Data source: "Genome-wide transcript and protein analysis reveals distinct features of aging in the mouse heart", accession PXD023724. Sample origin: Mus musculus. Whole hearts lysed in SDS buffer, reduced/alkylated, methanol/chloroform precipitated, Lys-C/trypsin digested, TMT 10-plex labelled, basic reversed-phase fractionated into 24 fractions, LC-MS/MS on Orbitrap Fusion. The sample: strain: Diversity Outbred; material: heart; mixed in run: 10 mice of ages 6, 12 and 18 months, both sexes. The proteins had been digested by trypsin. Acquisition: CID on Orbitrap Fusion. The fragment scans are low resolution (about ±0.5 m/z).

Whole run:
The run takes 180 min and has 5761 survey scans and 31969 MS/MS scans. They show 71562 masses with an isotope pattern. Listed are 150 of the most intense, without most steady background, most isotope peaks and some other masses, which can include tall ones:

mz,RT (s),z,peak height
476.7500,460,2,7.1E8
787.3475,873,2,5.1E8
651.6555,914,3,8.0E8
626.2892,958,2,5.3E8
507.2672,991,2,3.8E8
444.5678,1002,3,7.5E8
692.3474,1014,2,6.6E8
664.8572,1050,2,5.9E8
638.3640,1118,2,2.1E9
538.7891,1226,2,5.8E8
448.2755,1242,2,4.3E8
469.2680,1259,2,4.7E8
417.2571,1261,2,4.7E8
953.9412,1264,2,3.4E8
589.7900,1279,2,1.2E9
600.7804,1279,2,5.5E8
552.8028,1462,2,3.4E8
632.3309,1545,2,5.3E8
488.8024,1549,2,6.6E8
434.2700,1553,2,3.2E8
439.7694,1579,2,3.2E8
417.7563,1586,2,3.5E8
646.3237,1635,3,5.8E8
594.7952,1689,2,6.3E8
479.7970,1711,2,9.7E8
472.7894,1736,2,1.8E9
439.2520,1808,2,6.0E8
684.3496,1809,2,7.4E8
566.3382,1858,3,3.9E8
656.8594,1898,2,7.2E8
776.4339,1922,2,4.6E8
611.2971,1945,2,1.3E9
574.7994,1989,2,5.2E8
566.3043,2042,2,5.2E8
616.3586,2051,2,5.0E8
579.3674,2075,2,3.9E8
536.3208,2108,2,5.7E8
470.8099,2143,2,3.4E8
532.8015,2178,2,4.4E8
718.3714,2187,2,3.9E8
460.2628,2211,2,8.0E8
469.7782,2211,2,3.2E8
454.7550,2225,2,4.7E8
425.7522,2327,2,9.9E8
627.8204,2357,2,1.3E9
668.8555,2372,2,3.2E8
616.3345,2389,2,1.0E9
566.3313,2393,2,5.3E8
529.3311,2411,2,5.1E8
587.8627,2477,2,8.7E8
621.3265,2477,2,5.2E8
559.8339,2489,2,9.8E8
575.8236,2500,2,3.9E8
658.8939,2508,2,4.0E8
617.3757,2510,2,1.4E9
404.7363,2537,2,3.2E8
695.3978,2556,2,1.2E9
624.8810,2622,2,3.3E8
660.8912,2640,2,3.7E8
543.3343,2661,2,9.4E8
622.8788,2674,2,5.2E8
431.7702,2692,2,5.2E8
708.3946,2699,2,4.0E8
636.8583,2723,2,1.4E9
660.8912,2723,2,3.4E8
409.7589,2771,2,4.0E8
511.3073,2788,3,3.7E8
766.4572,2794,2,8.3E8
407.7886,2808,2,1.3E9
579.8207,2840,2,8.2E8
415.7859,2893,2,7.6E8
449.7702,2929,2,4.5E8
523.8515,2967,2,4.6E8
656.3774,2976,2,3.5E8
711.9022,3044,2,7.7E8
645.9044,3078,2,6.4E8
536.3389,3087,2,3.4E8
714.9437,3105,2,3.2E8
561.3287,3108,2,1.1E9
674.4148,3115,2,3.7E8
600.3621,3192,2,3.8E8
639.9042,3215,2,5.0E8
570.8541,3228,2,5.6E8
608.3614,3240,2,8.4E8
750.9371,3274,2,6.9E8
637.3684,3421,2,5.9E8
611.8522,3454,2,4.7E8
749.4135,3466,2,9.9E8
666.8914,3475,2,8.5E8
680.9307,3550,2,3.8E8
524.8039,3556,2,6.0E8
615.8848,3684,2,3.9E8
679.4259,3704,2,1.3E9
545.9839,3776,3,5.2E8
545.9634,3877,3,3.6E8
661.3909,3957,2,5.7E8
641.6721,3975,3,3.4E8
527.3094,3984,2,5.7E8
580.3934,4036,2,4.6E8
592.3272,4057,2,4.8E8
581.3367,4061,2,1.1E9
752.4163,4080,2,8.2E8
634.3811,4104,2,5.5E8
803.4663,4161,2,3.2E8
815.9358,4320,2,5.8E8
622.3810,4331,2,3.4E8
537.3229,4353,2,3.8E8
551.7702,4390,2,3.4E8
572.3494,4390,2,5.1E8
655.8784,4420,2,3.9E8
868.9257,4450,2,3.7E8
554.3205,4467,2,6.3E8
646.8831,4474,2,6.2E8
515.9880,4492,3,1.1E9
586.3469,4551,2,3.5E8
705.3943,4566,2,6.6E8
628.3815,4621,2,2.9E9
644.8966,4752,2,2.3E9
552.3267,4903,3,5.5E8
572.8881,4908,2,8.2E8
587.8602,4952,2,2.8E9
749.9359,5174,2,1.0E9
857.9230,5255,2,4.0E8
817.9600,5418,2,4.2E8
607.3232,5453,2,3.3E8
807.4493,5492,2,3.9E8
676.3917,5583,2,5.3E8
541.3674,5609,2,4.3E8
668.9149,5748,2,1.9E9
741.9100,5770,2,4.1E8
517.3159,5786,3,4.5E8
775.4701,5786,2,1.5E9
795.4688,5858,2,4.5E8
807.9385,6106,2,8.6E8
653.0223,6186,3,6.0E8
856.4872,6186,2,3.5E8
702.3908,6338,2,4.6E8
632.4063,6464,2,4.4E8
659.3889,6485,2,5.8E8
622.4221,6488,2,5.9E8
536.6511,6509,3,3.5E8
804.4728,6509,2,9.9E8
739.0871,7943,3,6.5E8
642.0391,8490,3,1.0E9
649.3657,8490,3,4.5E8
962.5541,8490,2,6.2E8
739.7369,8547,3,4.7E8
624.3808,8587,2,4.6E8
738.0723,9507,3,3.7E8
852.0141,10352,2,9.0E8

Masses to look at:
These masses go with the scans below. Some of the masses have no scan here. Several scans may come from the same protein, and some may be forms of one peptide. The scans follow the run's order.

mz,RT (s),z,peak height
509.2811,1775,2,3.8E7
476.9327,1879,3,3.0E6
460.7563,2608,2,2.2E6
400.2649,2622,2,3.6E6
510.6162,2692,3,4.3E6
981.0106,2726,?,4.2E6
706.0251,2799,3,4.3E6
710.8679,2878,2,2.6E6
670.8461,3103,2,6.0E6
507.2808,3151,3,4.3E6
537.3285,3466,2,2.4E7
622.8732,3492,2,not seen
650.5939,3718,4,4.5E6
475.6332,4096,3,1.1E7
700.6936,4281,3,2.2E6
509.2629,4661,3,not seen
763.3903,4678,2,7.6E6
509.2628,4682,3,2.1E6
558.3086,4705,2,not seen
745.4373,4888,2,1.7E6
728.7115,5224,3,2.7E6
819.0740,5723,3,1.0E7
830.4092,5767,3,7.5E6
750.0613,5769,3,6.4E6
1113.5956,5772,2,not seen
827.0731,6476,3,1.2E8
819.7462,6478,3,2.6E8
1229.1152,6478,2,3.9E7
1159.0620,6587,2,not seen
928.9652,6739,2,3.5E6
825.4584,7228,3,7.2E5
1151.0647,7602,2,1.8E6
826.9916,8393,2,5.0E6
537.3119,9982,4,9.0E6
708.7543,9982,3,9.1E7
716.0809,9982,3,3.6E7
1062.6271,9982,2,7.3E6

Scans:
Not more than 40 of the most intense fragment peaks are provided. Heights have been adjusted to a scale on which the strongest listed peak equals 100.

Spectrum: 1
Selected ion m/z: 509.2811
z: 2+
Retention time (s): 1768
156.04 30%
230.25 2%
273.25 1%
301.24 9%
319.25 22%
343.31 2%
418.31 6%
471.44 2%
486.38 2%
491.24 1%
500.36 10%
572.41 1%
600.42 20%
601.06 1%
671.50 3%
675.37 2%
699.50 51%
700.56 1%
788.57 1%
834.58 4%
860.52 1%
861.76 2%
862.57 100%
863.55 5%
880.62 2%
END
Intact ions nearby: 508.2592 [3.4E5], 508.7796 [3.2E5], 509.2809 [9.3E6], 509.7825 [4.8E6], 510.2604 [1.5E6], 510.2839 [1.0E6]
Peak labels:
156.04 → y1
301.24 → y2-18
319.25 → y2
343.31 → b1
418.31 → y3
500.36 → parent-18(2+)
600.42 → b4
671.50 → a5
699.50 → b5
700.56 → b5 13C
834.58 → a6
862.57 → b6
863.55 → b6 13C
Peptide call: (+229.16)-IGAEVYH
Confidence: highly likely
Alternatives: (+229.16)-LGAEVYH - less likely
Source protein: Beta-enolase (Eno3, P21550) (or a close relative)

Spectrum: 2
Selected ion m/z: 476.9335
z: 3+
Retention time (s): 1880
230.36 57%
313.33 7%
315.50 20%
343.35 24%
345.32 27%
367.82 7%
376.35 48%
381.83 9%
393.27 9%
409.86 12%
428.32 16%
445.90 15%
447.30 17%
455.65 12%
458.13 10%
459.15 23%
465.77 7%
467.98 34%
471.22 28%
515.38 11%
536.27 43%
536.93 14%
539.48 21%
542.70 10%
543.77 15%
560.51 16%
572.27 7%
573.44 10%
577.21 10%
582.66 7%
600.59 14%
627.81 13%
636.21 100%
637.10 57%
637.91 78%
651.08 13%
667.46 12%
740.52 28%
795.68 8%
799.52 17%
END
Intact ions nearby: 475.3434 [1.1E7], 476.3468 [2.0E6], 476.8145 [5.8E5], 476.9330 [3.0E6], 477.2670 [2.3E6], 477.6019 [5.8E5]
Peak labels:
343.35 → b1
376.35 → y1
381.83 → b5(2+)
409.86 → y4(2+)
445.90 → b6(2+)
471.22 → parent-18(3+)
515.38 → y6(2+)
539.48 → y2
543.77 → y7(2+)
667.46 → y3
Peptide call: (+229.16)-LGPNEQYK(+229.16) and a sodium ion in place of a proton (+21.982 Da), position not fixed by the fragments
Confidence: highly likely
Source protein: Cytochrome c oxidase subunit NDUFA4 (Ndufa4, Q62425)

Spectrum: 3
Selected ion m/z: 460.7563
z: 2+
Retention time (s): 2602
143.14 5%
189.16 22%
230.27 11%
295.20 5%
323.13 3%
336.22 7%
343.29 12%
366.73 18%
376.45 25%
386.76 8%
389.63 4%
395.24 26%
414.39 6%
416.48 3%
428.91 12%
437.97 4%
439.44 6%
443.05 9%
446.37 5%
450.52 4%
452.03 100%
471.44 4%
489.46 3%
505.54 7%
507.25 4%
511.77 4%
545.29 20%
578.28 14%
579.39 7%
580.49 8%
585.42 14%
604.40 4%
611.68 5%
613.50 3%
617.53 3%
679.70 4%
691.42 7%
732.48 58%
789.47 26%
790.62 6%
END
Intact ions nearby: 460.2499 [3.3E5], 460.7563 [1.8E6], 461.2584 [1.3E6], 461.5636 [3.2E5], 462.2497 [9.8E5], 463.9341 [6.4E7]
Peak labels:
189.16 → y2
336.22 → y3
343.29 → b1
414.39 → b2
452.03 → parent-18(2+)
471.44 → b3
507.25 → y5
578.28 → y6
579.39 → y6 13C
585.42 → b4
732.48 → b5
789.47 → b6
790.62 → b6 13C
Peptide call: (+229.16)-IAGNM(+15.99)GL
Confidence: almost certain
Source protein: Sterol carrier protein 2 (Scp2, P32020)

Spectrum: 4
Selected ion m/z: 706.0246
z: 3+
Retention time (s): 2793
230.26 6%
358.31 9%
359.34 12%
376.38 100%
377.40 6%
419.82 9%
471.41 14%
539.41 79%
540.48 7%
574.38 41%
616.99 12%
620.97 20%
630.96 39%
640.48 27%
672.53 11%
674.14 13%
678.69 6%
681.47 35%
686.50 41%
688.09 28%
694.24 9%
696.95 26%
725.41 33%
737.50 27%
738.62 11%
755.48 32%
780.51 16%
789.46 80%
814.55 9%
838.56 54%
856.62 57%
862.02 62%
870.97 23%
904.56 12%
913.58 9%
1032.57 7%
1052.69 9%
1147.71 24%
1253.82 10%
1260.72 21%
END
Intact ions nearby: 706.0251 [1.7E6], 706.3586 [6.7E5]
Peak labels:
358.31 → b1
359.34 → y1-17
376.38 → y1
377.40 → y1 13C
471.41 → b2
539.41 → y2
540.48 → y2 13C
574.38 → b9(2+)
630.96 → b10(2+)
640.48 → y3
672.53 → b11-18(2+) or a5
681.47 → b11(2+)
737.50 → y4-18
738.62 → y4-18 13C
755.48 → y4
780.51 → b13-18(2+)
789.46 → b13(2+)
814.55 → y13-18(2+)
838.56 → y5-18
856.62 → y5
862.02 → b14-18(2+)
870.97 → b14(2+) or y14-18(2+)
904.56 → b7
1032.57 → b8
1147.71 → b9
1260.72 → b10
Peptide call: (+229.16)-QIGGDGM(+15.99)QDITDTYK(+229.16)
Confidence: almost certain
Source protein: Coagulation factor XIII A chain (F13a1, Q8BH61)

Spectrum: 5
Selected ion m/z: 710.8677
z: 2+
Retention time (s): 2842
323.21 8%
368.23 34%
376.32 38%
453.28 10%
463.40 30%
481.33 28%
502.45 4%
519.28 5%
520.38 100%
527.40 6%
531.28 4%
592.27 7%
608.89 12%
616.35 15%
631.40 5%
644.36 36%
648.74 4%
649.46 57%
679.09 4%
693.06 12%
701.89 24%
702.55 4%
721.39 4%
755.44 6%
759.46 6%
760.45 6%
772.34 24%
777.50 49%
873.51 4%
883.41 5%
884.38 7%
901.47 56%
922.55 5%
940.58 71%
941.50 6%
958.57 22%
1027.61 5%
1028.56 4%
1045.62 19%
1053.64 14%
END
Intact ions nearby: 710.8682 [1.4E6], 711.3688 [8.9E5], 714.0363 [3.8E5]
Peak labels:
368.23 → b3
376.32 → y1
453.28 → a4
463.40 → y2
481.33 → b4
502.45 → y3-18
520.38 → y3
527.40 → y7(2+)
608.89 → y8(2+)
616.35 → a5
631.40 → y4-18
644.36 → b5
649.46 → y4
701.89 → parent-18(2+)
755.44 → b6-17
759.46 → y5-18
772.34 → b6
777.50 → y5
873.51 → a7
883.41 → b7-18
884.38 → b7-17
901.47 → b7
922.55 → y6-18
940.58 → y6
958.57 → b8
1027.61 → b9-18
1045.62 → b9
1053.64 → y7
Peptide call: GFYIYQEGSK(+229.16)
Confidence: almost certain
Source protein: Trifunctional enzyme subunit alpha, mitochondrial (Hadha, Q8BMS1)

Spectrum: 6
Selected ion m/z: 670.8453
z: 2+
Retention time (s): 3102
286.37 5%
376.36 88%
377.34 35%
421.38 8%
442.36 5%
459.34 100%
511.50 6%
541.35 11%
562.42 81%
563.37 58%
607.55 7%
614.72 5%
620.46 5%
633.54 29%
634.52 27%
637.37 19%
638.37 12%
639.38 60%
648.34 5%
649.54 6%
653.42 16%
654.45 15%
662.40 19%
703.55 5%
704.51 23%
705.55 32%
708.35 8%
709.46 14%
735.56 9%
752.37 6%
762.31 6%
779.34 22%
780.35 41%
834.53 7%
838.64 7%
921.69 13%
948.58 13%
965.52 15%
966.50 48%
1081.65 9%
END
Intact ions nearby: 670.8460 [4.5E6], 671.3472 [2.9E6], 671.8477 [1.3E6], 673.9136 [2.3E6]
Peak labels:
376.36 → y1
421.38 → b3
562.42 → y2
633.54 → y3
637.37 → b5
704.51 → y4
708.35 → b6
779.34 → b7
965.52 → b8
Peptide call: IFC(+57.02)SEAAWK(+229.16)
Confidence: almost certain
Source protein: Very long-chain specific acyl-CoA dehydrogenase, mitochondrial (Acadvl, P50544)

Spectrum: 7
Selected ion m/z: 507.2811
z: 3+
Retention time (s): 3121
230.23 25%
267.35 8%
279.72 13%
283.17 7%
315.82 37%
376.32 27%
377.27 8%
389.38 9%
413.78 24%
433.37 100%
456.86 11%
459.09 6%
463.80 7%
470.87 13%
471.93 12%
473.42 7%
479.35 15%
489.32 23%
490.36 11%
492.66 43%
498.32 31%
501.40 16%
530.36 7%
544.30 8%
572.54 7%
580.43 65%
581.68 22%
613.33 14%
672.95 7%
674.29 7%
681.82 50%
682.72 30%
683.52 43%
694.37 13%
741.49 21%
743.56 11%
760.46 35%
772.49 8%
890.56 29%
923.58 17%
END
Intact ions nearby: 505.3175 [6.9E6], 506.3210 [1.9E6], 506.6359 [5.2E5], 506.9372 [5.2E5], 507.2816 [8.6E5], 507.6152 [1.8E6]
Peak labels:
315.82 → b3(2+)
376.32 → y1
377.27 → y1 13C
389.38 → b4(2+)
433.37 → y2
470.87 → b5(2+)
498.32 → b2-17
501.40 → parent-18(3+)
544.30 → b6(2+)
580.43 → y3
581.68 → y7(2+)
613.33 → b3-17
743.56 → y4
890.56 → y5
Peptide call: (+229.16)-ERDFYFGK(+229.16)
Confidence: almost certain
Source protein: Microtubule-associated protein RP/EB family member 2 (Mapre2, Q8R001) (or a close relative)

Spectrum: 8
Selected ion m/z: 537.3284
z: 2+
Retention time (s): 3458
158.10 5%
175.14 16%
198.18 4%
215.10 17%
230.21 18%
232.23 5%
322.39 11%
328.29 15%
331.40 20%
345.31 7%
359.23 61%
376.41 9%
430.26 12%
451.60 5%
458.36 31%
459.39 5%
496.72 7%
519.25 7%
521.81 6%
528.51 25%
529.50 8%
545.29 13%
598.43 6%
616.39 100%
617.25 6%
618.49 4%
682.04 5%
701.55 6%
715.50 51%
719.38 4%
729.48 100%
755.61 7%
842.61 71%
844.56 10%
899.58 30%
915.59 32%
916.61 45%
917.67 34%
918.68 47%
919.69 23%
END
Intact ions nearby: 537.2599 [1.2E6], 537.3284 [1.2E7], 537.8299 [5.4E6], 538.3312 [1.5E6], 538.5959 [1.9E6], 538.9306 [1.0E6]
Peak labels:
158.10 → y1-17
175.14 → y1
215.10 → y2-17
232.23 → y2
328.29 → y3-17
430.26 → a2
458.36 → b2
459.39 → b2 13C
528.51 → parent-18(2+)
545.29 → y5
598.43 → y6-18
616.39 → y6
617.25 → y6 13C
701.55 → a5
729.48 → y7
842.61 → b6
899.58 → b7
Peptide call: (+229.16)-DIALSIGR
Confidence: highly likely
Source protein: Transmembrane and coiled-coil domain-containing protein 5B (Tmco5b, Q80X59)

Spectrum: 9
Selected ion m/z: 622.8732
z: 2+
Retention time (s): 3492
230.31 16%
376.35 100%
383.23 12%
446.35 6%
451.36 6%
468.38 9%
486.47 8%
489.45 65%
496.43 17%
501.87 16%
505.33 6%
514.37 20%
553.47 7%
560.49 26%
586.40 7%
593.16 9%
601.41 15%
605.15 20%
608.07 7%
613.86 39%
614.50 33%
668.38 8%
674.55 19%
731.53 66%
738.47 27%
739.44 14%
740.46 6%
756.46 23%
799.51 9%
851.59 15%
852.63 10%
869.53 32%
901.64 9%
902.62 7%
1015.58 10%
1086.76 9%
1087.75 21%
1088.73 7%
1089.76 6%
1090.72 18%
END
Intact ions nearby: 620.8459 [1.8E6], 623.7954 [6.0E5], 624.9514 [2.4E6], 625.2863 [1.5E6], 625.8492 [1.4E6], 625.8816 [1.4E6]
Peak labels:
376.35 → y1
383.23 → b4-18
451.36 → y7(2+)
489.45 → y2
496.43 → b5-18
501.87 → y8(2+)
514.37 → b5
553.47 → b6-18
560.49 → y3
613.86 → parent-18(2+)
668.38 → b7-17
674.55 → y4
731.53 → y5
738.47 → b8-18
756.46 → b8
851.59 → b9-18
852.63 → b9-18 13C
869.53 → b9
901.64 → y7
Peptide call: ELTGLGNALK(+229.16)
Confidence: almost certain
Source protein: Very long-chain specific acyl-CoA dehydrogenase, mitochondrial (Acadvl, P50544)

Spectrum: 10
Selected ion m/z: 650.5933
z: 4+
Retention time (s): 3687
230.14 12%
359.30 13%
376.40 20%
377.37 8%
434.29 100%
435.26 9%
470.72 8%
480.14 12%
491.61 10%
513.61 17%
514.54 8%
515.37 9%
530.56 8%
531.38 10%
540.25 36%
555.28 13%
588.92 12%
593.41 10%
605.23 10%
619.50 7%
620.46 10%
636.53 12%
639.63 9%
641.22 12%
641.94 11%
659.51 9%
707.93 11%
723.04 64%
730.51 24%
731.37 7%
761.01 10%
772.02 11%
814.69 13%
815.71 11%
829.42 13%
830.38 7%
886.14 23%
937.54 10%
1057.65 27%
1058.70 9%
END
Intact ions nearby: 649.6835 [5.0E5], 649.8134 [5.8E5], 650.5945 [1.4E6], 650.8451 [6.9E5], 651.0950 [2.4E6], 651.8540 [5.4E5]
Peak labels:
359.30 → b1
434.29 → y4
435.26 → y4 13C
531.38 → b3
593.41 → y11(2+)
619.50 → y6-17
659.51 → b4
707.93 → b9(2+)
730.51 → b5
731.37 → b5 13C
772.02 → y12(2+)
829.42 → y13(2+) or b6
886.14 → y14(2+)
937.54 → y9
1057.65 → b8
1058.70 → b8 13C
Peptide call: (+229.16)-EATQAVLDK(+229.16)PETLSSDASTR plus a sodium ion in place of a proton (+21.982 Da), site not determined
Confidence: highly likely
Source protein: Very long-chain specific acyl-CoA dehydrogenase, mitochondrial (Acadvl, P50544)

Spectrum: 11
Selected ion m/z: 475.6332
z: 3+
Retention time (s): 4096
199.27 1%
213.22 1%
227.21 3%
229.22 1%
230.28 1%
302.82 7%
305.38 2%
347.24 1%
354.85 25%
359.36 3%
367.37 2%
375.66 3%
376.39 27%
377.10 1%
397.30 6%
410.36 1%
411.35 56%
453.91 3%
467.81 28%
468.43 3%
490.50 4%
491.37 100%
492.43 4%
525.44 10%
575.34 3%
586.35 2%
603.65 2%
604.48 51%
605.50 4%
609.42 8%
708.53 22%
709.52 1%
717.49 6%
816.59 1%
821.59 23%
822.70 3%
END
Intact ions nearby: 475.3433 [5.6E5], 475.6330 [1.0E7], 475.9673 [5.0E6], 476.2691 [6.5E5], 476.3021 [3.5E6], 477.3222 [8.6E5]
Peak labels:
302.82 → y3(2+)
305.38 → b3(2+)
354.85 → b4(2+)
376.39 → y1
411.35 → b5(2+)
467.81 → b6(2+)
491.37 → y2
492.43 → y2 13C
525.44 → b7(2+)
586.35 → y3-18
604.48 → y3
605.50 → y3 13C
609.42 → b3
708.53 → b4
709.52 → b4 13C
717.49 → y4
816.59 → y5
821.59 → b5
822.70 → b5 13C
Peptide call: (+229.16)-HIEVLIDK(+229.16)
Confidence: almost certain
Source protein: Sterol carrier protein 2 (Scp2, P32020)

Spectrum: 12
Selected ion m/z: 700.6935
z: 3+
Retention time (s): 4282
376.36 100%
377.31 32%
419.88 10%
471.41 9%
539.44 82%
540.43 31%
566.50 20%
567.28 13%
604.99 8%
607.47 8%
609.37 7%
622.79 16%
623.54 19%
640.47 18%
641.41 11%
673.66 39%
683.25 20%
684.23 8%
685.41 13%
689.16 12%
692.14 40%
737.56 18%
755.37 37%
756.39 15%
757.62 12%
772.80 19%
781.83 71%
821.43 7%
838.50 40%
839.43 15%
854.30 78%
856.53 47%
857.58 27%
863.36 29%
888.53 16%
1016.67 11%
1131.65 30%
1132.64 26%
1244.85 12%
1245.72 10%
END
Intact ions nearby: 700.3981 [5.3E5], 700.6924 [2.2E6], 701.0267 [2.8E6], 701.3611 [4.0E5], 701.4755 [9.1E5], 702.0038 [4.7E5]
Relative to scan 4, the neutral mass is about 15.99 Da lighter. Recurring here: that scan's b2, y1, y2, y3, y4 and y5. Shifted by that mass, divided by the ion's charge: that scan's b7 to 888.53, b8 to 1016.67, b9 to 1131.65, b9(2+) to 566.50, b10(2+) to 622.79.
Peak labels:
376.36 → y1
377.31 → y1 13C
471.41 → b2
539.44 → y2
540.43 → y2 13C
566.50 → b9(2+)
622.79 → b10(2+)
640.47 → y3
673.66 → b11(2+)
737.56 → y4-18
755.37 → y4
756.39 → y4 13C
781.83 → b13(2+)
838.50 → y5-18
839.43 → y5-18 13C
854.30 → b14-18(2+)
856.53 → y5
857.58 → y5 13C
888.53 → b7
1016.67 → b8
1131.65 → b9
1132.64 → b9 13C
Peptide call: (+229.16)-QIGGDGMQDITDTYK(+229.16)
Confidence: almost certain
Source protein: Coagulation factor XIII A chain (F13a1, Q8BH61)

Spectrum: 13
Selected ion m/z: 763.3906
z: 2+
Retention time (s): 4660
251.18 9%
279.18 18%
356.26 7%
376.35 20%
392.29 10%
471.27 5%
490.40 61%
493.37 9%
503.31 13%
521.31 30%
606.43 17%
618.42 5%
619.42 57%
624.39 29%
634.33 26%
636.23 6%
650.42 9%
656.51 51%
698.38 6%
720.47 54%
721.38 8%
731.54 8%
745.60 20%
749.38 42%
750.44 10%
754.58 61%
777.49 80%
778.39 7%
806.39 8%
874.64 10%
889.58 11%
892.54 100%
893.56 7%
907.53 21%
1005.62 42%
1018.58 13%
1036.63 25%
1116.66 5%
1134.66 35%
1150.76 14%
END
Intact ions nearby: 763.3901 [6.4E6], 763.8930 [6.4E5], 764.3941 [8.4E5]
Peak labels:
251.18 → a2
279.18 → b2
376.35 → y1
392.29 → b3
490.40 → y2
493.37 → a4
503.31 → b4-18
521.31 → b4
606.43 → a5
619.42 → y3
624.39 → y9(2+)
634.33 → b5
720.47 → y4
731.54 → b6-18
749.38 → b6
750.44 → b6 13C
754.58 → parent-18(2+)
777.49 → y5
778.39 → y5 13C
806.39 → b7
889.58 → b8-18
892.54 → y6
893.56 → y6 13C
907.53 → b8
1005.62 → y7
1018.58 → b9-18
1036.63 → b9
1116.66 → y8-18
1134.66 → y8
Peptide call: FMIELDGTENK(+229.16)
Confidence: almost certain
Source protein: Beta-enolase (Eno3, P21550)

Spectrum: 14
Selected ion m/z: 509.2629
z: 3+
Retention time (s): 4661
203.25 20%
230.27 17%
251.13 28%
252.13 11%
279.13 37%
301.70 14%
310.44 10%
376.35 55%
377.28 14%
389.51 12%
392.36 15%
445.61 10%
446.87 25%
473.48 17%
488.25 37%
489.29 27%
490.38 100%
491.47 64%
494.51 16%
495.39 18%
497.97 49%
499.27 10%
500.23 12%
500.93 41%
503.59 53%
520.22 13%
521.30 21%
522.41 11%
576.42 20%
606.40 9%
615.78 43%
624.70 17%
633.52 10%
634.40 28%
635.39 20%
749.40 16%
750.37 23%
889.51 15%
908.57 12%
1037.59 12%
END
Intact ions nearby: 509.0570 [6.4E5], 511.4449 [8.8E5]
Same neutral mass as scan 13, at another charge and at about the same time. Recurring here: that scan's b2, b3, b4, b5, b6, y1, y2 and y9(2+).
Peak labels:
251.13 → a2
279.13 → b2
310.44 → y3(2+)
376.35 → y1
377.28 → y1 13C
389.51 → y5(2+)
392.36 → b3
446.87 → y6(2+)
490.38 → y2
494.51 → y7-18(2+)
521.30 → b4
624.70 → y9(2+)
634.40 → b5
749.40 → b6
889.51 → b8-18
Peptide call: FMIELDGTENK(+229.16)
Confidence: almost certain
Source protein: Beta-enolase (Eno3, P21550)

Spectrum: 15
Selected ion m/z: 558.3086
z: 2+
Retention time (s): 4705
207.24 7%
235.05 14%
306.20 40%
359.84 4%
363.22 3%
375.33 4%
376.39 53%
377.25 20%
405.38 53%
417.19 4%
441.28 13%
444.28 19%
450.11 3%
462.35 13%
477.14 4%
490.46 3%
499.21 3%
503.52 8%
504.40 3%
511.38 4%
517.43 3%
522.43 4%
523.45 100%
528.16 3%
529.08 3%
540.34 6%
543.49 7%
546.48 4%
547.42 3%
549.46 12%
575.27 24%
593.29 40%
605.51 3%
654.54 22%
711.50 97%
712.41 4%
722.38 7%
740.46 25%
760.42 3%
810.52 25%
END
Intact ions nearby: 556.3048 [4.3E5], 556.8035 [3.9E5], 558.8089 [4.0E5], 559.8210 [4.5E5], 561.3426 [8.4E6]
Peak labels:
207.24 → a2
235.05 → b2
306.20 → b3
376.39 → y1
377.25 → y1 13C
405.38 → b4
441.28 → y6(2+)
444.28 → b5-18
462.35 → b5
523.45 → y2
549.46 → parent-18(2+)
575.27 → b6-18
593.29 → b6
654.54 → y3
711.50 → y4
722.38 → b7-18
740.46 → b7
810.52 → y5
Peptide call: SFAVGMFK(+229.16)
Confidence: almost certain
Source protein: Very long-chain specific acyl-CoA dehydrogenase, mitochondrial (Acadvl, P50544)

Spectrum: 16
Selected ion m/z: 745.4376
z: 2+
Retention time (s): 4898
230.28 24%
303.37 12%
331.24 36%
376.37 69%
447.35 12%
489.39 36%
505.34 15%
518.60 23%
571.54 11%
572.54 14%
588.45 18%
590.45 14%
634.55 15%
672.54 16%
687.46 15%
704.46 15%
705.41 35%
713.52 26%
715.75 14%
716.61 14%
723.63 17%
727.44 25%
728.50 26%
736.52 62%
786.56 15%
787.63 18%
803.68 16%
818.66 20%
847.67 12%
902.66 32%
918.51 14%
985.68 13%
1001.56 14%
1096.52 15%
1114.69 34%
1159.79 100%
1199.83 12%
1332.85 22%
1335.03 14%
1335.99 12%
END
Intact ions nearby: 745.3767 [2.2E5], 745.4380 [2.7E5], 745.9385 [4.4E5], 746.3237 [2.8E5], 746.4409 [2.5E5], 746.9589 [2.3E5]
Peak labels:
303.37 → a1
331.24 → b1
376.37 → y1
505.34 → y2
571.54 → y8-18(2+)
634.55 → y3
672.54 → b4
687.46 → y4-18
705.41 → y4
736.52 → parent-18(2+)
818.66 → y5
985.68 → b7
1114.69 → b8
1159.79 → y8
Peptide call: (+229.16)-TPLMIAEEK(+229.16)
Confidence: almost certain
Source protein: Xin actin-binding repeat-containing protein 2 (Xirp2, Q4U4S6)

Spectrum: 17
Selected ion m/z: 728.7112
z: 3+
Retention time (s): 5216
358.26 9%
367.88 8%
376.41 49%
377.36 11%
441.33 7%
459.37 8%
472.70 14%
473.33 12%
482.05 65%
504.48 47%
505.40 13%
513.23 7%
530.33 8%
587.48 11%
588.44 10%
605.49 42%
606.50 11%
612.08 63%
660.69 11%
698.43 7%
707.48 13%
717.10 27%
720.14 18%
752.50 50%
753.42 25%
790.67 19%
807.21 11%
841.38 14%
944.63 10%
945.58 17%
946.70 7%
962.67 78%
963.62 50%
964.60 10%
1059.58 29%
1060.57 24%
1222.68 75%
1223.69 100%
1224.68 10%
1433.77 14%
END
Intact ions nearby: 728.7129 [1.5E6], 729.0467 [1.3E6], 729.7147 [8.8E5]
Peak labels:
376.41 → y1
377.36 → y1 13C
482.05 → y6(2+)
504.48 → y2
505.40 → y2 13C
530.33 → b7(2+)
587.48 → b3
605.49 → y3
606.50 → y3 13C
612.08 → b8(2+)
660.69 → b9(2+)
698.43 → b4-18
717.10 → b10(2+)
752.50 → y4
753.42 → y4 13C
790.67 → b11(2+) or y11-18(2+)
841.38 → b12(2+)
944.63 → y6-18
945.58 → b6
946.70 → b6 13C
962.67 → y6
963.62 → y6 13C
1059.58 → b7
1060.57 → b7 13C
1222.68 → b8
Peptide call: (+229.16)-IEDENDNYPIFTQK(+229.16)
Confidence: almost certain
Source protein: Desmocollin-2 (Dsc2, P55292)

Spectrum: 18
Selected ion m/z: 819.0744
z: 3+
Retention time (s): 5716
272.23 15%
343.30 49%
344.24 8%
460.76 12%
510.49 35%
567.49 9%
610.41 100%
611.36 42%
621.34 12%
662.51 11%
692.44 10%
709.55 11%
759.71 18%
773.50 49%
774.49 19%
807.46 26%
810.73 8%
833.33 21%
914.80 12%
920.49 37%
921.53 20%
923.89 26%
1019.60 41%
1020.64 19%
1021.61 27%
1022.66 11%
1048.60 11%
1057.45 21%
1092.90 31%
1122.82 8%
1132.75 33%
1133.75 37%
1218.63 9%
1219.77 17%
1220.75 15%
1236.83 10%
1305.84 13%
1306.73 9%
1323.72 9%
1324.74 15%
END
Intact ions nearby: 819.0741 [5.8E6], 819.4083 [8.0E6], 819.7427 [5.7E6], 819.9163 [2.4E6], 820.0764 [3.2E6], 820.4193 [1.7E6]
Peak labels:
272.23 → y2
343.30 → y3
460.76 → y8(2+) or b6(2+)
510.49 → b7(2+)
610.41 → y6
611.36 → y6 13C
621.34 → b3
662.51 → y13(2+)
692.44 → b4
759.71 → b13-18(2+) or y15-18(2+)
773.50 → y7
774.49 → y7 13C
914.80 → b15-18(2+)
920.49 → y8
921.53 → y8 13C
923.89 → b15(2+)
1019.60 → b7
1020.64 → b7 13C
1021.61 → y9
1022.66 → y9 13C
1057.45 → b18(2+)
1092.90 → b19(2+)
1122.82 → y10
1132.75 → b8
1218.63 → y12-18
1219.77 → b9
1220.75 → b9 13C
1323.72 → y13
Peptide call: (+229.16)-DLYANNVLSGGTTM(+15.99)YPGIAD(-18.01)R
Confidence: more likely than not
Source protein: Actin, aortic smooth muscle (Acta2, P62737) (or a close relative), if the peptide is right

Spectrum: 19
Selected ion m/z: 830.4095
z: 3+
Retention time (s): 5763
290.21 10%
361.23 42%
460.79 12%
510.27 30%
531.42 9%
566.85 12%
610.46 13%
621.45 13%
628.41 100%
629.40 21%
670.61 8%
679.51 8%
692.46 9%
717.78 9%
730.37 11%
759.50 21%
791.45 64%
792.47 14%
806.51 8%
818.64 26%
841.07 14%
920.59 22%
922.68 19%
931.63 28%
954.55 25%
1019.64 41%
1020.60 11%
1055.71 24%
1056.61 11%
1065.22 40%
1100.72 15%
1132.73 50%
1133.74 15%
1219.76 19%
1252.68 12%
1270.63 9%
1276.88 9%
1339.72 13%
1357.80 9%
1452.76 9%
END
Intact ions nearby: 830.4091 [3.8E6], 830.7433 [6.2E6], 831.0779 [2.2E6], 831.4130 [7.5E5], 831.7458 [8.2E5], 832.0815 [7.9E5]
Peak labels:
290.21 → y2
361.23 → y3
460.79 → b6(2+)
531.42 → y5
610.46 → y6-18 or b9(2+)
621.45 → b3
628.41 → y6
629.40 → y6 13C
670.61 → y13-18(2+)
679.51 → y13(2+)
692.46 → b4
717.78 → b12(2+)
759.50 → b13-18(2+)
791.45 → y7
792.47 → y7 13C
806.51 → b5
841.07 → b14-18(2+)
920.59 → b6
922.68 → b15-18(2+)
931.63 → b15(2+)
954.55 → y8
1019.64 → b7
1020.60 → b7 13C
1055.71 → y9
1056.61 → y9 13C
1065.22 → b18(2+)
1100.72 → b19(2+)
1132.73 → b8
1133.74 → b8 13C
1219.76 → b9
1252.68 → y12-18
1270.63 → y12
1276.88 → b10
1339.72 → y13-18
1357.80 → y13
1452.76 → y14-18
Peptide call: (+229.16)-DLYANNVLSGGTTM(+31.99)YPGIADR
Confidence: highly likely
Source protein: Actin, aortic smooth muscle (Acta2, P62737) (or a close relative)

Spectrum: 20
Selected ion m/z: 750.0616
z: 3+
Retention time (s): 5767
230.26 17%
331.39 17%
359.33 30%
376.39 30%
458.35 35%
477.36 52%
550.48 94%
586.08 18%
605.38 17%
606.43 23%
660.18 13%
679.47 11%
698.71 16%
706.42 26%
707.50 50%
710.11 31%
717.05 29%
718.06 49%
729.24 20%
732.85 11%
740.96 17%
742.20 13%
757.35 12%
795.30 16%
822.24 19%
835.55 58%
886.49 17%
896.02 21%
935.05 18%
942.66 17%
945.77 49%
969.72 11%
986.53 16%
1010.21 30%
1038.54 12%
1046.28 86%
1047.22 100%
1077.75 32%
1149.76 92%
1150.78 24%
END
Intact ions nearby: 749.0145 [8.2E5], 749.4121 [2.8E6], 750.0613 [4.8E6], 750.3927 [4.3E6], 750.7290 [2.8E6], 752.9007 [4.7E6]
Peak labels: no ion series assigned
Peptide call: no reliable match

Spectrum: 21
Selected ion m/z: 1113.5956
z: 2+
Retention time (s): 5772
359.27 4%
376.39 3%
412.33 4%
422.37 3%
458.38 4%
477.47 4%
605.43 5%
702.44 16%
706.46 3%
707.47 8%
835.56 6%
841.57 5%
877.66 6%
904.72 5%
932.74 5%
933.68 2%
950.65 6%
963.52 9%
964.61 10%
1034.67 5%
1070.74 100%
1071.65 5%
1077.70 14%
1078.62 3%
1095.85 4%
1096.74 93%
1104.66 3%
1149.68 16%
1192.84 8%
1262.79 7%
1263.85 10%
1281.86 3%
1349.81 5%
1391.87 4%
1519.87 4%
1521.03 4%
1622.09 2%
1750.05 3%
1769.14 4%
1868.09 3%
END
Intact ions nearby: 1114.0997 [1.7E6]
Peak labels:
376.39 → y1
458.38 → b2
477.47 → y2
605.43 → b3
706.46 → b4
707.47 → y4
835.56 → b5
877.66 → y6
963.52 → b6
964.61 → y7
1034.67 → b7
1077.70 → y8
1078.62 → y8 13C
1104.66 → parent-18(2+)
1149.68 → b8
1192.84 → y9
1262.79 → b9
1263.85 → y10
1349.81 → b10
1391.87 → y11
1519.87 → b12
1521.03 → y12
1622.09 → y13
1750.05 → b14
1769.14 → y14
1868.09 → y15
Peptide call: (+229.16)-EVFTEQADLSGITETK(+229.16)
Confidence: almost certain
Source protein: Serine protease inhibitor A3K (Serpina3k, P07759)

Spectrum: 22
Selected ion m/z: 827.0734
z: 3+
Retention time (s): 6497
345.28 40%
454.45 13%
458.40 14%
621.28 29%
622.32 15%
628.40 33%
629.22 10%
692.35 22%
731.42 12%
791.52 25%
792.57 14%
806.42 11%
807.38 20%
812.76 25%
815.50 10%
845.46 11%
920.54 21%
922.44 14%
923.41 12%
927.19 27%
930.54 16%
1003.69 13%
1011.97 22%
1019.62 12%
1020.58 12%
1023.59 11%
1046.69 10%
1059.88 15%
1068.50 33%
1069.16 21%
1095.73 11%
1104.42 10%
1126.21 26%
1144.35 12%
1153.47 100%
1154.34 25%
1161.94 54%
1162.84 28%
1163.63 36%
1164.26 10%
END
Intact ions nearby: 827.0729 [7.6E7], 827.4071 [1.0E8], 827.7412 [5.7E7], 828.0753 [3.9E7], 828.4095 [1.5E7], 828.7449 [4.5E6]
Peak labels: no ion series assigned
Peptide call: none found

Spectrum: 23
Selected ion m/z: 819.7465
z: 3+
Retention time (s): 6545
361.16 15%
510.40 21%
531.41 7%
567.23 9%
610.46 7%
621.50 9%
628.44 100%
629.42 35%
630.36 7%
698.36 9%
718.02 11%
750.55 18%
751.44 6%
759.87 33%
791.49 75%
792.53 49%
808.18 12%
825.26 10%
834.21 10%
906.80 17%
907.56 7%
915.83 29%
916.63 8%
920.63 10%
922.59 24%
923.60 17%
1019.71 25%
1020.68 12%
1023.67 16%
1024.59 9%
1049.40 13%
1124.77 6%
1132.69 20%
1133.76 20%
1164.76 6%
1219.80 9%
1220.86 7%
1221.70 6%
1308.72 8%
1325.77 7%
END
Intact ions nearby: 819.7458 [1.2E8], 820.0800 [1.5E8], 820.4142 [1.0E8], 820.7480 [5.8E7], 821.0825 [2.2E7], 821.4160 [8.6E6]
Relative to scan 19, the neutral mass is about 31.99 Da lighter. Recurring here: that scan's b7, b8, b9, b12(2+), y3, y5, y6 and y7. Moved by the same mass, divided by the ion's charge: that scan's b15(2+) to 915.83, b18(2+) to 1049.40, y8 to 922.59, y9 to 1023.67, y13 to 1325.77.
Peak labels:
361.16 → y3
510.40 → b7(2+)
531.41 → y5
621.50 → b3
628.44 → y6
629.42 → y6 13C
718.02 → b12(2+)
759.87 → b13-18(2+)
791.49 → y7
792.53 → y7 13C
825.26 → b14-18(2+)
834.21 → b14(2+)
906.80 → b15-18(2+)
915.83 → b15(2+)
920.63 → b6
922.59 → y8
923.60 → y8 13C
1019.71 → b7
1020.68 → b7 13C
1023.67 → y9
1024.59 → y9 13C
1049.40 → b18(2+)
1124.77 → y10
1132.69 → b8
1164.76 → y11-17
1219.80 → b9
1220.86 → b9 13C
1308.72 → y13-17
1325.77 → y13
Peptide call: (+229.16)-DLYANNVLSGGTTMYPGIADR
Confidence: almost certain
Source protein: Actin, aortic smooth muscle (Acta2, P62737) (or a close relative)

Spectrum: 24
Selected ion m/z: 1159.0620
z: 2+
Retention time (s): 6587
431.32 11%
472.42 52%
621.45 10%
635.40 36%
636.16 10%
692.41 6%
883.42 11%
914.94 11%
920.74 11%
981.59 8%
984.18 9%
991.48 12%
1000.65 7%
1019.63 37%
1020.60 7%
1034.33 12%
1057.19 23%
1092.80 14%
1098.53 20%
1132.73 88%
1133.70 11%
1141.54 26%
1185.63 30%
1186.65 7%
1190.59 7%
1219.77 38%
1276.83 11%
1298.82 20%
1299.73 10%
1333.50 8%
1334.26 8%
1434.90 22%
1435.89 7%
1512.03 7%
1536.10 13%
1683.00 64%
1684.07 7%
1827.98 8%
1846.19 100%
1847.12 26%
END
Against scan 23, this peptide measures about 140.11 Da lighter. Recurring here: that scan's b3, b6, b7, b8 and b9. Moved by the same mass: scan 23's y9 to 883.42 (y8 here), y13 to 1185.63 (y12 here).
Peak labels:
472.42 → y5
621.45 → b3
635.40 → y6
692.41 → b4
883.42 → y8
920.74 → b6
1019.63 → b7
1020.60 → b7 13C
1098.53 → y11
1132.73 → b8
1133.70 → b8 13C
1185.63 → y12
1186.65 → y12 13C
1219.77 → b9
1276.83 → b10
1298.82 → y13
1299.73 → y13 13C
1434.90 → b12
1435.89 → b12 13C
1512.03 → y15
1536.10 → b13
1683.00 → b14
1684.07 → b14 13C
1827.98 → b15-18
1846.19 → b15
1847.12 → b15 13C
Peptide call: (+229.16)-DLYANNVLSGGTTM(+15.99)YPGIAD
Confidence: almost certain
Source protein: Actin, aortic smooth muscle (Acta2, P62737) (or a close relative)

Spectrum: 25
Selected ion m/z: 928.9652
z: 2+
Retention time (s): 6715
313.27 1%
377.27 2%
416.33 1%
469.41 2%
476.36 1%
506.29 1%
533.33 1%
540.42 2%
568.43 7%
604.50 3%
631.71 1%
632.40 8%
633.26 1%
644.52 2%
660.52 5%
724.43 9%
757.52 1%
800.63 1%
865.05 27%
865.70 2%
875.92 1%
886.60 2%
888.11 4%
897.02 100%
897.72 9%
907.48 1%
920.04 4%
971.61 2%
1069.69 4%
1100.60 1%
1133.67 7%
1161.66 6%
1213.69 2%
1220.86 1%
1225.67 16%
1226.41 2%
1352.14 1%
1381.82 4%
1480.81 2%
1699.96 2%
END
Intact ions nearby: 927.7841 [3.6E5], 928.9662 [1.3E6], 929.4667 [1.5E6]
Peak labels:
377.27 → b1
476.36 → b2
533.33 → b3
632.40 → b4
633.26 → b4 13C
724.43 → y6
920.04 → parent-18(2+)
1133.67 → b9
1225.67 → y11
1381.82 → y13
Peptide call: (+229.16)-M(+15.99)VGVPAAFDMM(+15.99)LTGR
Confidence: about even
Alternatives: (+229.16)-M(+15.99)VGVPAAFDM(+15.99)MLTGR - about even
Source protein: Trifunctional enzyme subunit alpha, mitochondrial (Hadha, Q8BMS1)

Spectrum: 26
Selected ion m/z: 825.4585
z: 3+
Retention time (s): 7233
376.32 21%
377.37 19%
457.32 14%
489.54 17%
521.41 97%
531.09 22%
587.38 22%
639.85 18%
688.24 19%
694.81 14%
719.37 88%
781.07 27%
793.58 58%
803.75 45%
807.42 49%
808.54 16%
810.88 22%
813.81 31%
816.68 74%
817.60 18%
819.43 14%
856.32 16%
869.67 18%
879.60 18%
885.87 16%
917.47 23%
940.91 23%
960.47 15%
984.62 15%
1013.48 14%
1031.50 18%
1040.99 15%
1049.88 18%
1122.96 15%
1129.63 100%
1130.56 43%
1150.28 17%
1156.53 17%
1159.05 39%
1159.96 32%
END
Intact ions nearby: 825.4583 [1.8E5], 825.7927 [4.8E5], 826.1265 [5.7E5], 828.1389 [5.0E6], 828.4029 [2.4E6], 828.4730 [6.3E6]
Peak labels:
376.32 → y1
489.54 → y2
587.38 → b3
688.24 → b4
816.68 → b5
817.60 → b5 13C
984.62 → b15-18(2+)
1156.53 → b8
Peptide call: (+229.16)-DLETQVIQLNEQVHSLK(+229.16) with a sodium ion in place of a proton (+21.982 Da); the site is not settled
Confidence: less likely
Source protein: Microtubule-associated protein RP/EB family member 2 (Mapre2, Q8R001), if the peptide is right

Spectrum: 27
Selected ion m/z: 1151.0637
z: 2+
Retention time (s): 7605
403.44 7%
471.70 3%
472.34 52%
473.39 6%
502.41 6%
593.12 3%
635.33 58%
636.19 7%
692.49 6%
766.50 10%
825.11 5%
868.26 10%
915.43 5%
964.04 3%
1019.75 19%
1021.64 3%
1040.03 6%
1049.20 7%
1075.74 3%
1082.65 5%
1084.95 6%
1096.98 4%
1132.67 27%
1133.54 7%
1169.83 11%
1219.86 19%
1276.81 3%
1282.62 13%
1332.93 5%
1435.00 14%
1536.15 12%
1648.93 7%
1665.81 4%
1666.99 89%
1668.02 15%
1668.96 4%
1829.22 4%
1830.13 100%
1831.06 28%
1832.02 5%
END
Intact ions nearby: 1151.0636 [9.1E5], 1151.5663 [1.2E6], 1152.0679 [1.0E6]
Relative to scan 24, this peptide measures about 16.00 Da lighter. The peaks in common include scan 24's b7, b8, b9, b10, b12, b13, y5 and y6. Moved by the same mass: that scan's b14 to 1666.99, b15 to 1830.13, y11 to 1082.65, y12 to 1169.83, y13 to 1282.62.
Peak labels:
472.34 → y5
473.39 → y5 13C
635.33 → y6
636.19 → y6 13C
692.49 → b4
766.50 → y7
1019.75 → b7
1082.65 → y11
1132.67 → b8
1133.54 → b8 13C
1169.83 → y12
1219.86 → b9
1276.81 → b10
1282.62 → y13
1435.00 → b12
1536.15 → b13
1648.93 → b14-18
1666.99 → b14
1668.02 → b14 13C
1830.13 → b15
1831.06 → b15 13C
Peptide call: (+229.16)-DLYANNVLSGGTTMYPGIAD
Confidence: highly likely
Source protein: Actin, aortic smooth muscle (Acta2, P62737) (or a close relative)

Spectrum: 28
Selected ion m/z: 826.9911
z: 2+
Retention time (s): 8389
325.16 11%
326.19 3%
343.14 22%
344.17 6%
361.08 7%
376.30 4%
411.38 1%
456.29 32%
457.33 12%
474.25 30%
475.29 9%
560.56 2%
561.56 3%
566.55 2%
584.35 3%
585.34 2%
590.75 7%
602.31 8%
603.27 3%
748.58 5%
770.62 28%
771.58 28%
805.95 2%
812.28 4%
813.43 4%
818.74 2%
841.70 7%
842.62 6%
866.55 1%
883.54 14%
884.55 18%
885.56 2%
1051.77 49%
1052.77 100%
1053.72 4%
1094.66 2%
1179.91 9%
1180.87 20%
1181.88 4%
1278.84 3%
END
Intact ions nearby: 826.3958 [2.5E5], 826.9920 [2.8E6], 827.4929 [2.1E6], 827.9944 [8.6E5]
Peak labels: no ion series assigned
Peptide call: no reliable match

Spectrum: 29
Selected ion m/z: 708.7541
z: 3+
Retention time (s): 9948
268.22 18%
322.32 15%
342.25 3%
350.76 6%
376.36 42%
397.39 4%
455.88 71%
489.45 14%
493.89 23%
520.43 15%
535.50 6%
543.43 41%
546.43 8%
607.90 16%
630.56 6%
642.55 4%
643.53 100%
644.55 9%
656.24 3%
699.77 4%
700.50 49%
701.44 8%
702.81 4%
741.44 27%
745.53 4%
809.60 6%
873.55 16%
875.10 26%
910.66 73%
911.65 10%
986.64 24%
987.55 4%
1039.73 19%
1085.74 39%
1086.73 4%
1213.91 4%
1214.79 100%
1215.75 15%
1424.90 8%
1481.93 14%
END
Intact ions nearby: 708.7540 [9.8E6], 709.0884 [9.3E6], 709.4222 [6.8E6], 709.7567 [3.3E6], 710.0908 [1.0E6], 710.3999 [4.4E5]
Peak labels:
322.32 → y4(2+)
350.76 → y5(2+)
376.36 → y1
455.88 → y7(2+)
489.45 → y2
493.89 → b7(2+)
520.43 → y8(2+)
543.43 → b8(2+)
546.43 → y3
607.90 → b9(2+)
630.56 → b4
643.53 → y4
644.55 → y4 13C
700.50 → y5
701.44 → y5 13C
702.81 → parent-18(3+)
741.44 → b12(2+)
745.53 → b5
809.60 → b14-18(2+)
873.55 → b6
875.10 → b15(2+)
910.66 → y7
911.65 → y7 13C
986.64 → b7
987.55 → b7 13C
1039.73 → y8
1085.74 → b8
1086.73 → b8 13C
1214.79 → b9
1215.75 → b9 13C
1424.90 → b11
1481.93 → b12
Peptide call: (+229.16)-MGLVDQLVEPLGPGIK(+229.16)
Confidence: almost certain
Source protein: Trifunctional enzyme subunit alpha, mitochondrial (Hadha, Q8BMS1)

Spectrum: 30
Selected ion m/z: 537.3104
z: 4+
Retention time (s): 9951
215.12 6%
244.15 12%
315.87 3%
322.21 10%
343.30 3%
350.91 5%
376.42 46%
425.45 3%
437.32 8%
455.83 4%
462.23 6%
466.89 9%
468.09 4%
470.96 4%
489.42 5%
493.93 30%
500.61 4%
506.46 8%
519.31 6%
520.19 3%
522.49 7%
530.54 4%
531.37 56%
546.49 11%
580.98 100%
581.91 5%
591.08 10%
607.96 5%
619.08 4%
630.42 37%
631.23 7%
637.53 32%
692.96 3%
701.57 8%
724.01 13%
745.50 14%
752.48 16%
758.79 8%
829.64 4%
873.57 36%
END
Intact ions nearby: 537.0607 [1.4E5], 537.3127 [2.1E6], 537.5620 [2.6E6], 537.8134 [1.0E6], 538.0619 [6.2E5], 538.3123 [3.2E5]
Against scan 29, this peptide measures about 21.97 Da heavier. The peaks in common include scan 29's b5, b6, b7(2+), y1, y2, y3, y4(2+) and y5(2+). Moved by the same mass, divided by the ion's charge: that scan's b9(2+) to 619.08, b12(2+) to 752.48.
Peak labels:
322.21 → y4(2+)
350.91 → y5(2+)
376.42 → y1
437.32 → b6(2+)
489.42 → y2
493.93 → b7(2+)
522.49 → y8-18(2+)
531.37 → b3 or y8(2+)
546.49 → y3
580.98 → y9(2+)
619.08 → b9(2+)
630.42 → b4
631.23 → b4 13C
637.53 → y10(2+)
701.57 → y11(2+)
724.01 → b11(2+)
745.50 → b5
752.48 → b12(2+)
829.64 → b14(2+)
873.57 → b6
Peptide call: (+229.16)-MGLVDQLVEPLGPGIK(+229.16), carrying a sodium ion in place of a proton (+21.982 Da) at an undetermined site
Confidence: highly likely
Source protein: Trifunctional enzyme subunit alpha, mitochondrial (Hadha, Q8BMS1)

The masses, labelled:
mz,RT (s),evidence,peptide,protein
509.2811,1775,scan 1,(+229.16)-IGAEVYH,Eno3 (or a close relative)
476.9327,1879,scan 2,(+229.16)-LGPNEQYK(+229.16) + a sodium ion in place of a proton (+21.982 Da) (site open),Ndufa4
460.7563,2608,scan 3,(+229.16)-IAGNM(+15.99)GL,Scp2
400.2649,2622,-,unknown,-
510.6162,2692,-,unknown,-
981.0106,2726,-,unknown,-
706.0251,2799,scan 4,(+229.16)-QIGGDGM(+15.99)QDITDTYK(+229.16),F13a1
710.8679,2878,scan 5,GFYIYQEGSK(+229.16),Hadha
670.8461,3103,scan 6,IFC(+57.02)SEAAWK(+229.16),Acadvl
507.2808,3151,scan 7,(+229.16)-ERDFYFGK(+229.16),Mapre2 (or a close relative)
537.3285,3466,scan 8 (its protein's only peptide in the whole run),(+229.16)-DIALSIGR,Tmco5b (rests on one peptide)
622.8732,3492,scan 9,ELTGLGNALK(+229.16),Acadvl
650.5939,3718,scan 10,(+229.16)-EATQAVLDK(+229.16)PETLSSDASTR with a sodium ion in place of a proton (+21.982 Da); the site is not settled,Acadvl
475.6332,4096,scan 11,(+229.16)-HIEVLIDK(+229.16),Scp2
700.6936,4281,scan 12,(+229.16)-QIGGDGMQDITDTYK(+229.16),F13a1
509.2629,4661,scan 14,FMIELDGTENK(+229.16),Eno3
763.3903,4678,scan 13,FMIELDGTENK(+229.16),Eno3
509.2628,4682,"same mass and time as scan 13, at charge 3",FMIELDGTENK(+229.16),Eno3
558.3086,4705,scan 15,SFAVGMFK(+229.16),Acadvl
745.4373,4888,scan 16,(+229.16)-TPLMIAEEK(+229.16),Xirp2
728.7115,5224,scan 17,(+229.16)-IEDENDNYPIFTQK(+229.16),Dsc2
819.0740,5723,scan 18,(+229.16)-DLYANNVLSGGTTM(+15.99)YPGIAD(-18.01)R (uncertain),"Acta2 (or a close relative), if the peptide is right"
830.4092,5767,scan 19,(+229.16)-DLYANNVLSGGTTM(+31.99)YPGIADR,Acta2 (or a close relative)
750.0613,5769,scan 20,unknown,-
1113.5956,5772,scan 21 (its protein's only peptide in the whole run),(+229.16)-EVFTEQADLSGITETK(+229.16),Serpina3k (rests on one peptide)
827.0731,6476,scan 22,unknown,-
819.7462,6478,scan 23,(+229.16)-DLYANNVLSGGTTMYPGIADR,Acta2 (or a close relative)
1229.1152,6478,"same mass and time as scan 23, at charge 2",(+229.16)-DLYANNVLSGGTTMYPGIADR,Acta2 (or a close relative)
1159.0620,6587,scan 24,(+229.16)-DLYANNVLSGGTTM(+15.99)YPGIAD,Acta2 (or a close relative)
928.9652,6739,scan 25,(+229.16)-M(+15.99)VGVPAAFDMM(+15.99)LTGR (site uncertain),Hadha
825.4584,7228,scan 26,"(+229.16)-DLETQVIQLNEQVHSLK(+229.16) and a sodium ion in place of a proton (+21.982 Da), position not fixed by the fragments (only a guess)","Mapre2, if the peptide is right"
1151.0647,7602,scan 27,(+229.16)-DLYANNVLSGGTTMYPGIAD,Acta2 (or a close relative)
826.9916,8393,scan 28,unknown,-
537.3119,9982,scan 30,(+229.16)-MGLVDQLVEPLGPGIK(+229.16) with a sodium ion in place of a proton (+21.982 Da) (unlocalised),Hadha
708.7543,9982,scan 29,(+229.16)-MGLVDQLVEPLGPGIK(+229.16),Hadha
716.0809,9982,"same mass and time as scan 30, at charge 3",(+229.16)-MGLVDQLVEPLGPGIK(+229.16) with a sodium ion in place of a proton (+21.982 Da) (unlocalised),Hadha
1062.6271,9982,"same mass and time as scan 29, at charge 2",(+229.16)-MGLVDQLVEPLGPGIK(+229.16),Hadha

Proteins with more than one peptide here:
- Scans 1, 13 and 14: 2 peptides of Beta-enolase (Eno3, P21550). These scans cover residues 93-103 and 184-190 of its 434 residues. 1 of the peptides could also come from a close relative.
- Scans 3 and 11: 2 peptides of Sterol carrier protein 2 (Scp2, P32020). These scans cover residues 143-150 and 525-531 of its 547 residues.
- Scans 5, 25, 29 and 30: 3 peptides of Trifunctional enzyme subunit alpha, mitochondrial (Hadha, Q8BMS1). These scans cover residues 191-205, 215-230 and 635-644 of its 763 residues.
- Scans 6, 9, 10 and 15: 4 peptides of Very long-chain specific acyl-CoA dehydrogenase, mitochondrial (Acadvl, P50544). These scans cover residues 44-63, 73-80, 421-429 and 484-493 of its 656 residues.
- Scans 19, 23, 24 and 27: 2 peptides of Actin, aortic smooth muscle (Acta2, P62737). These scans cover residues 294-314 of its 377 residues. Each could also come from a close relative. Scan 18 may belong here too.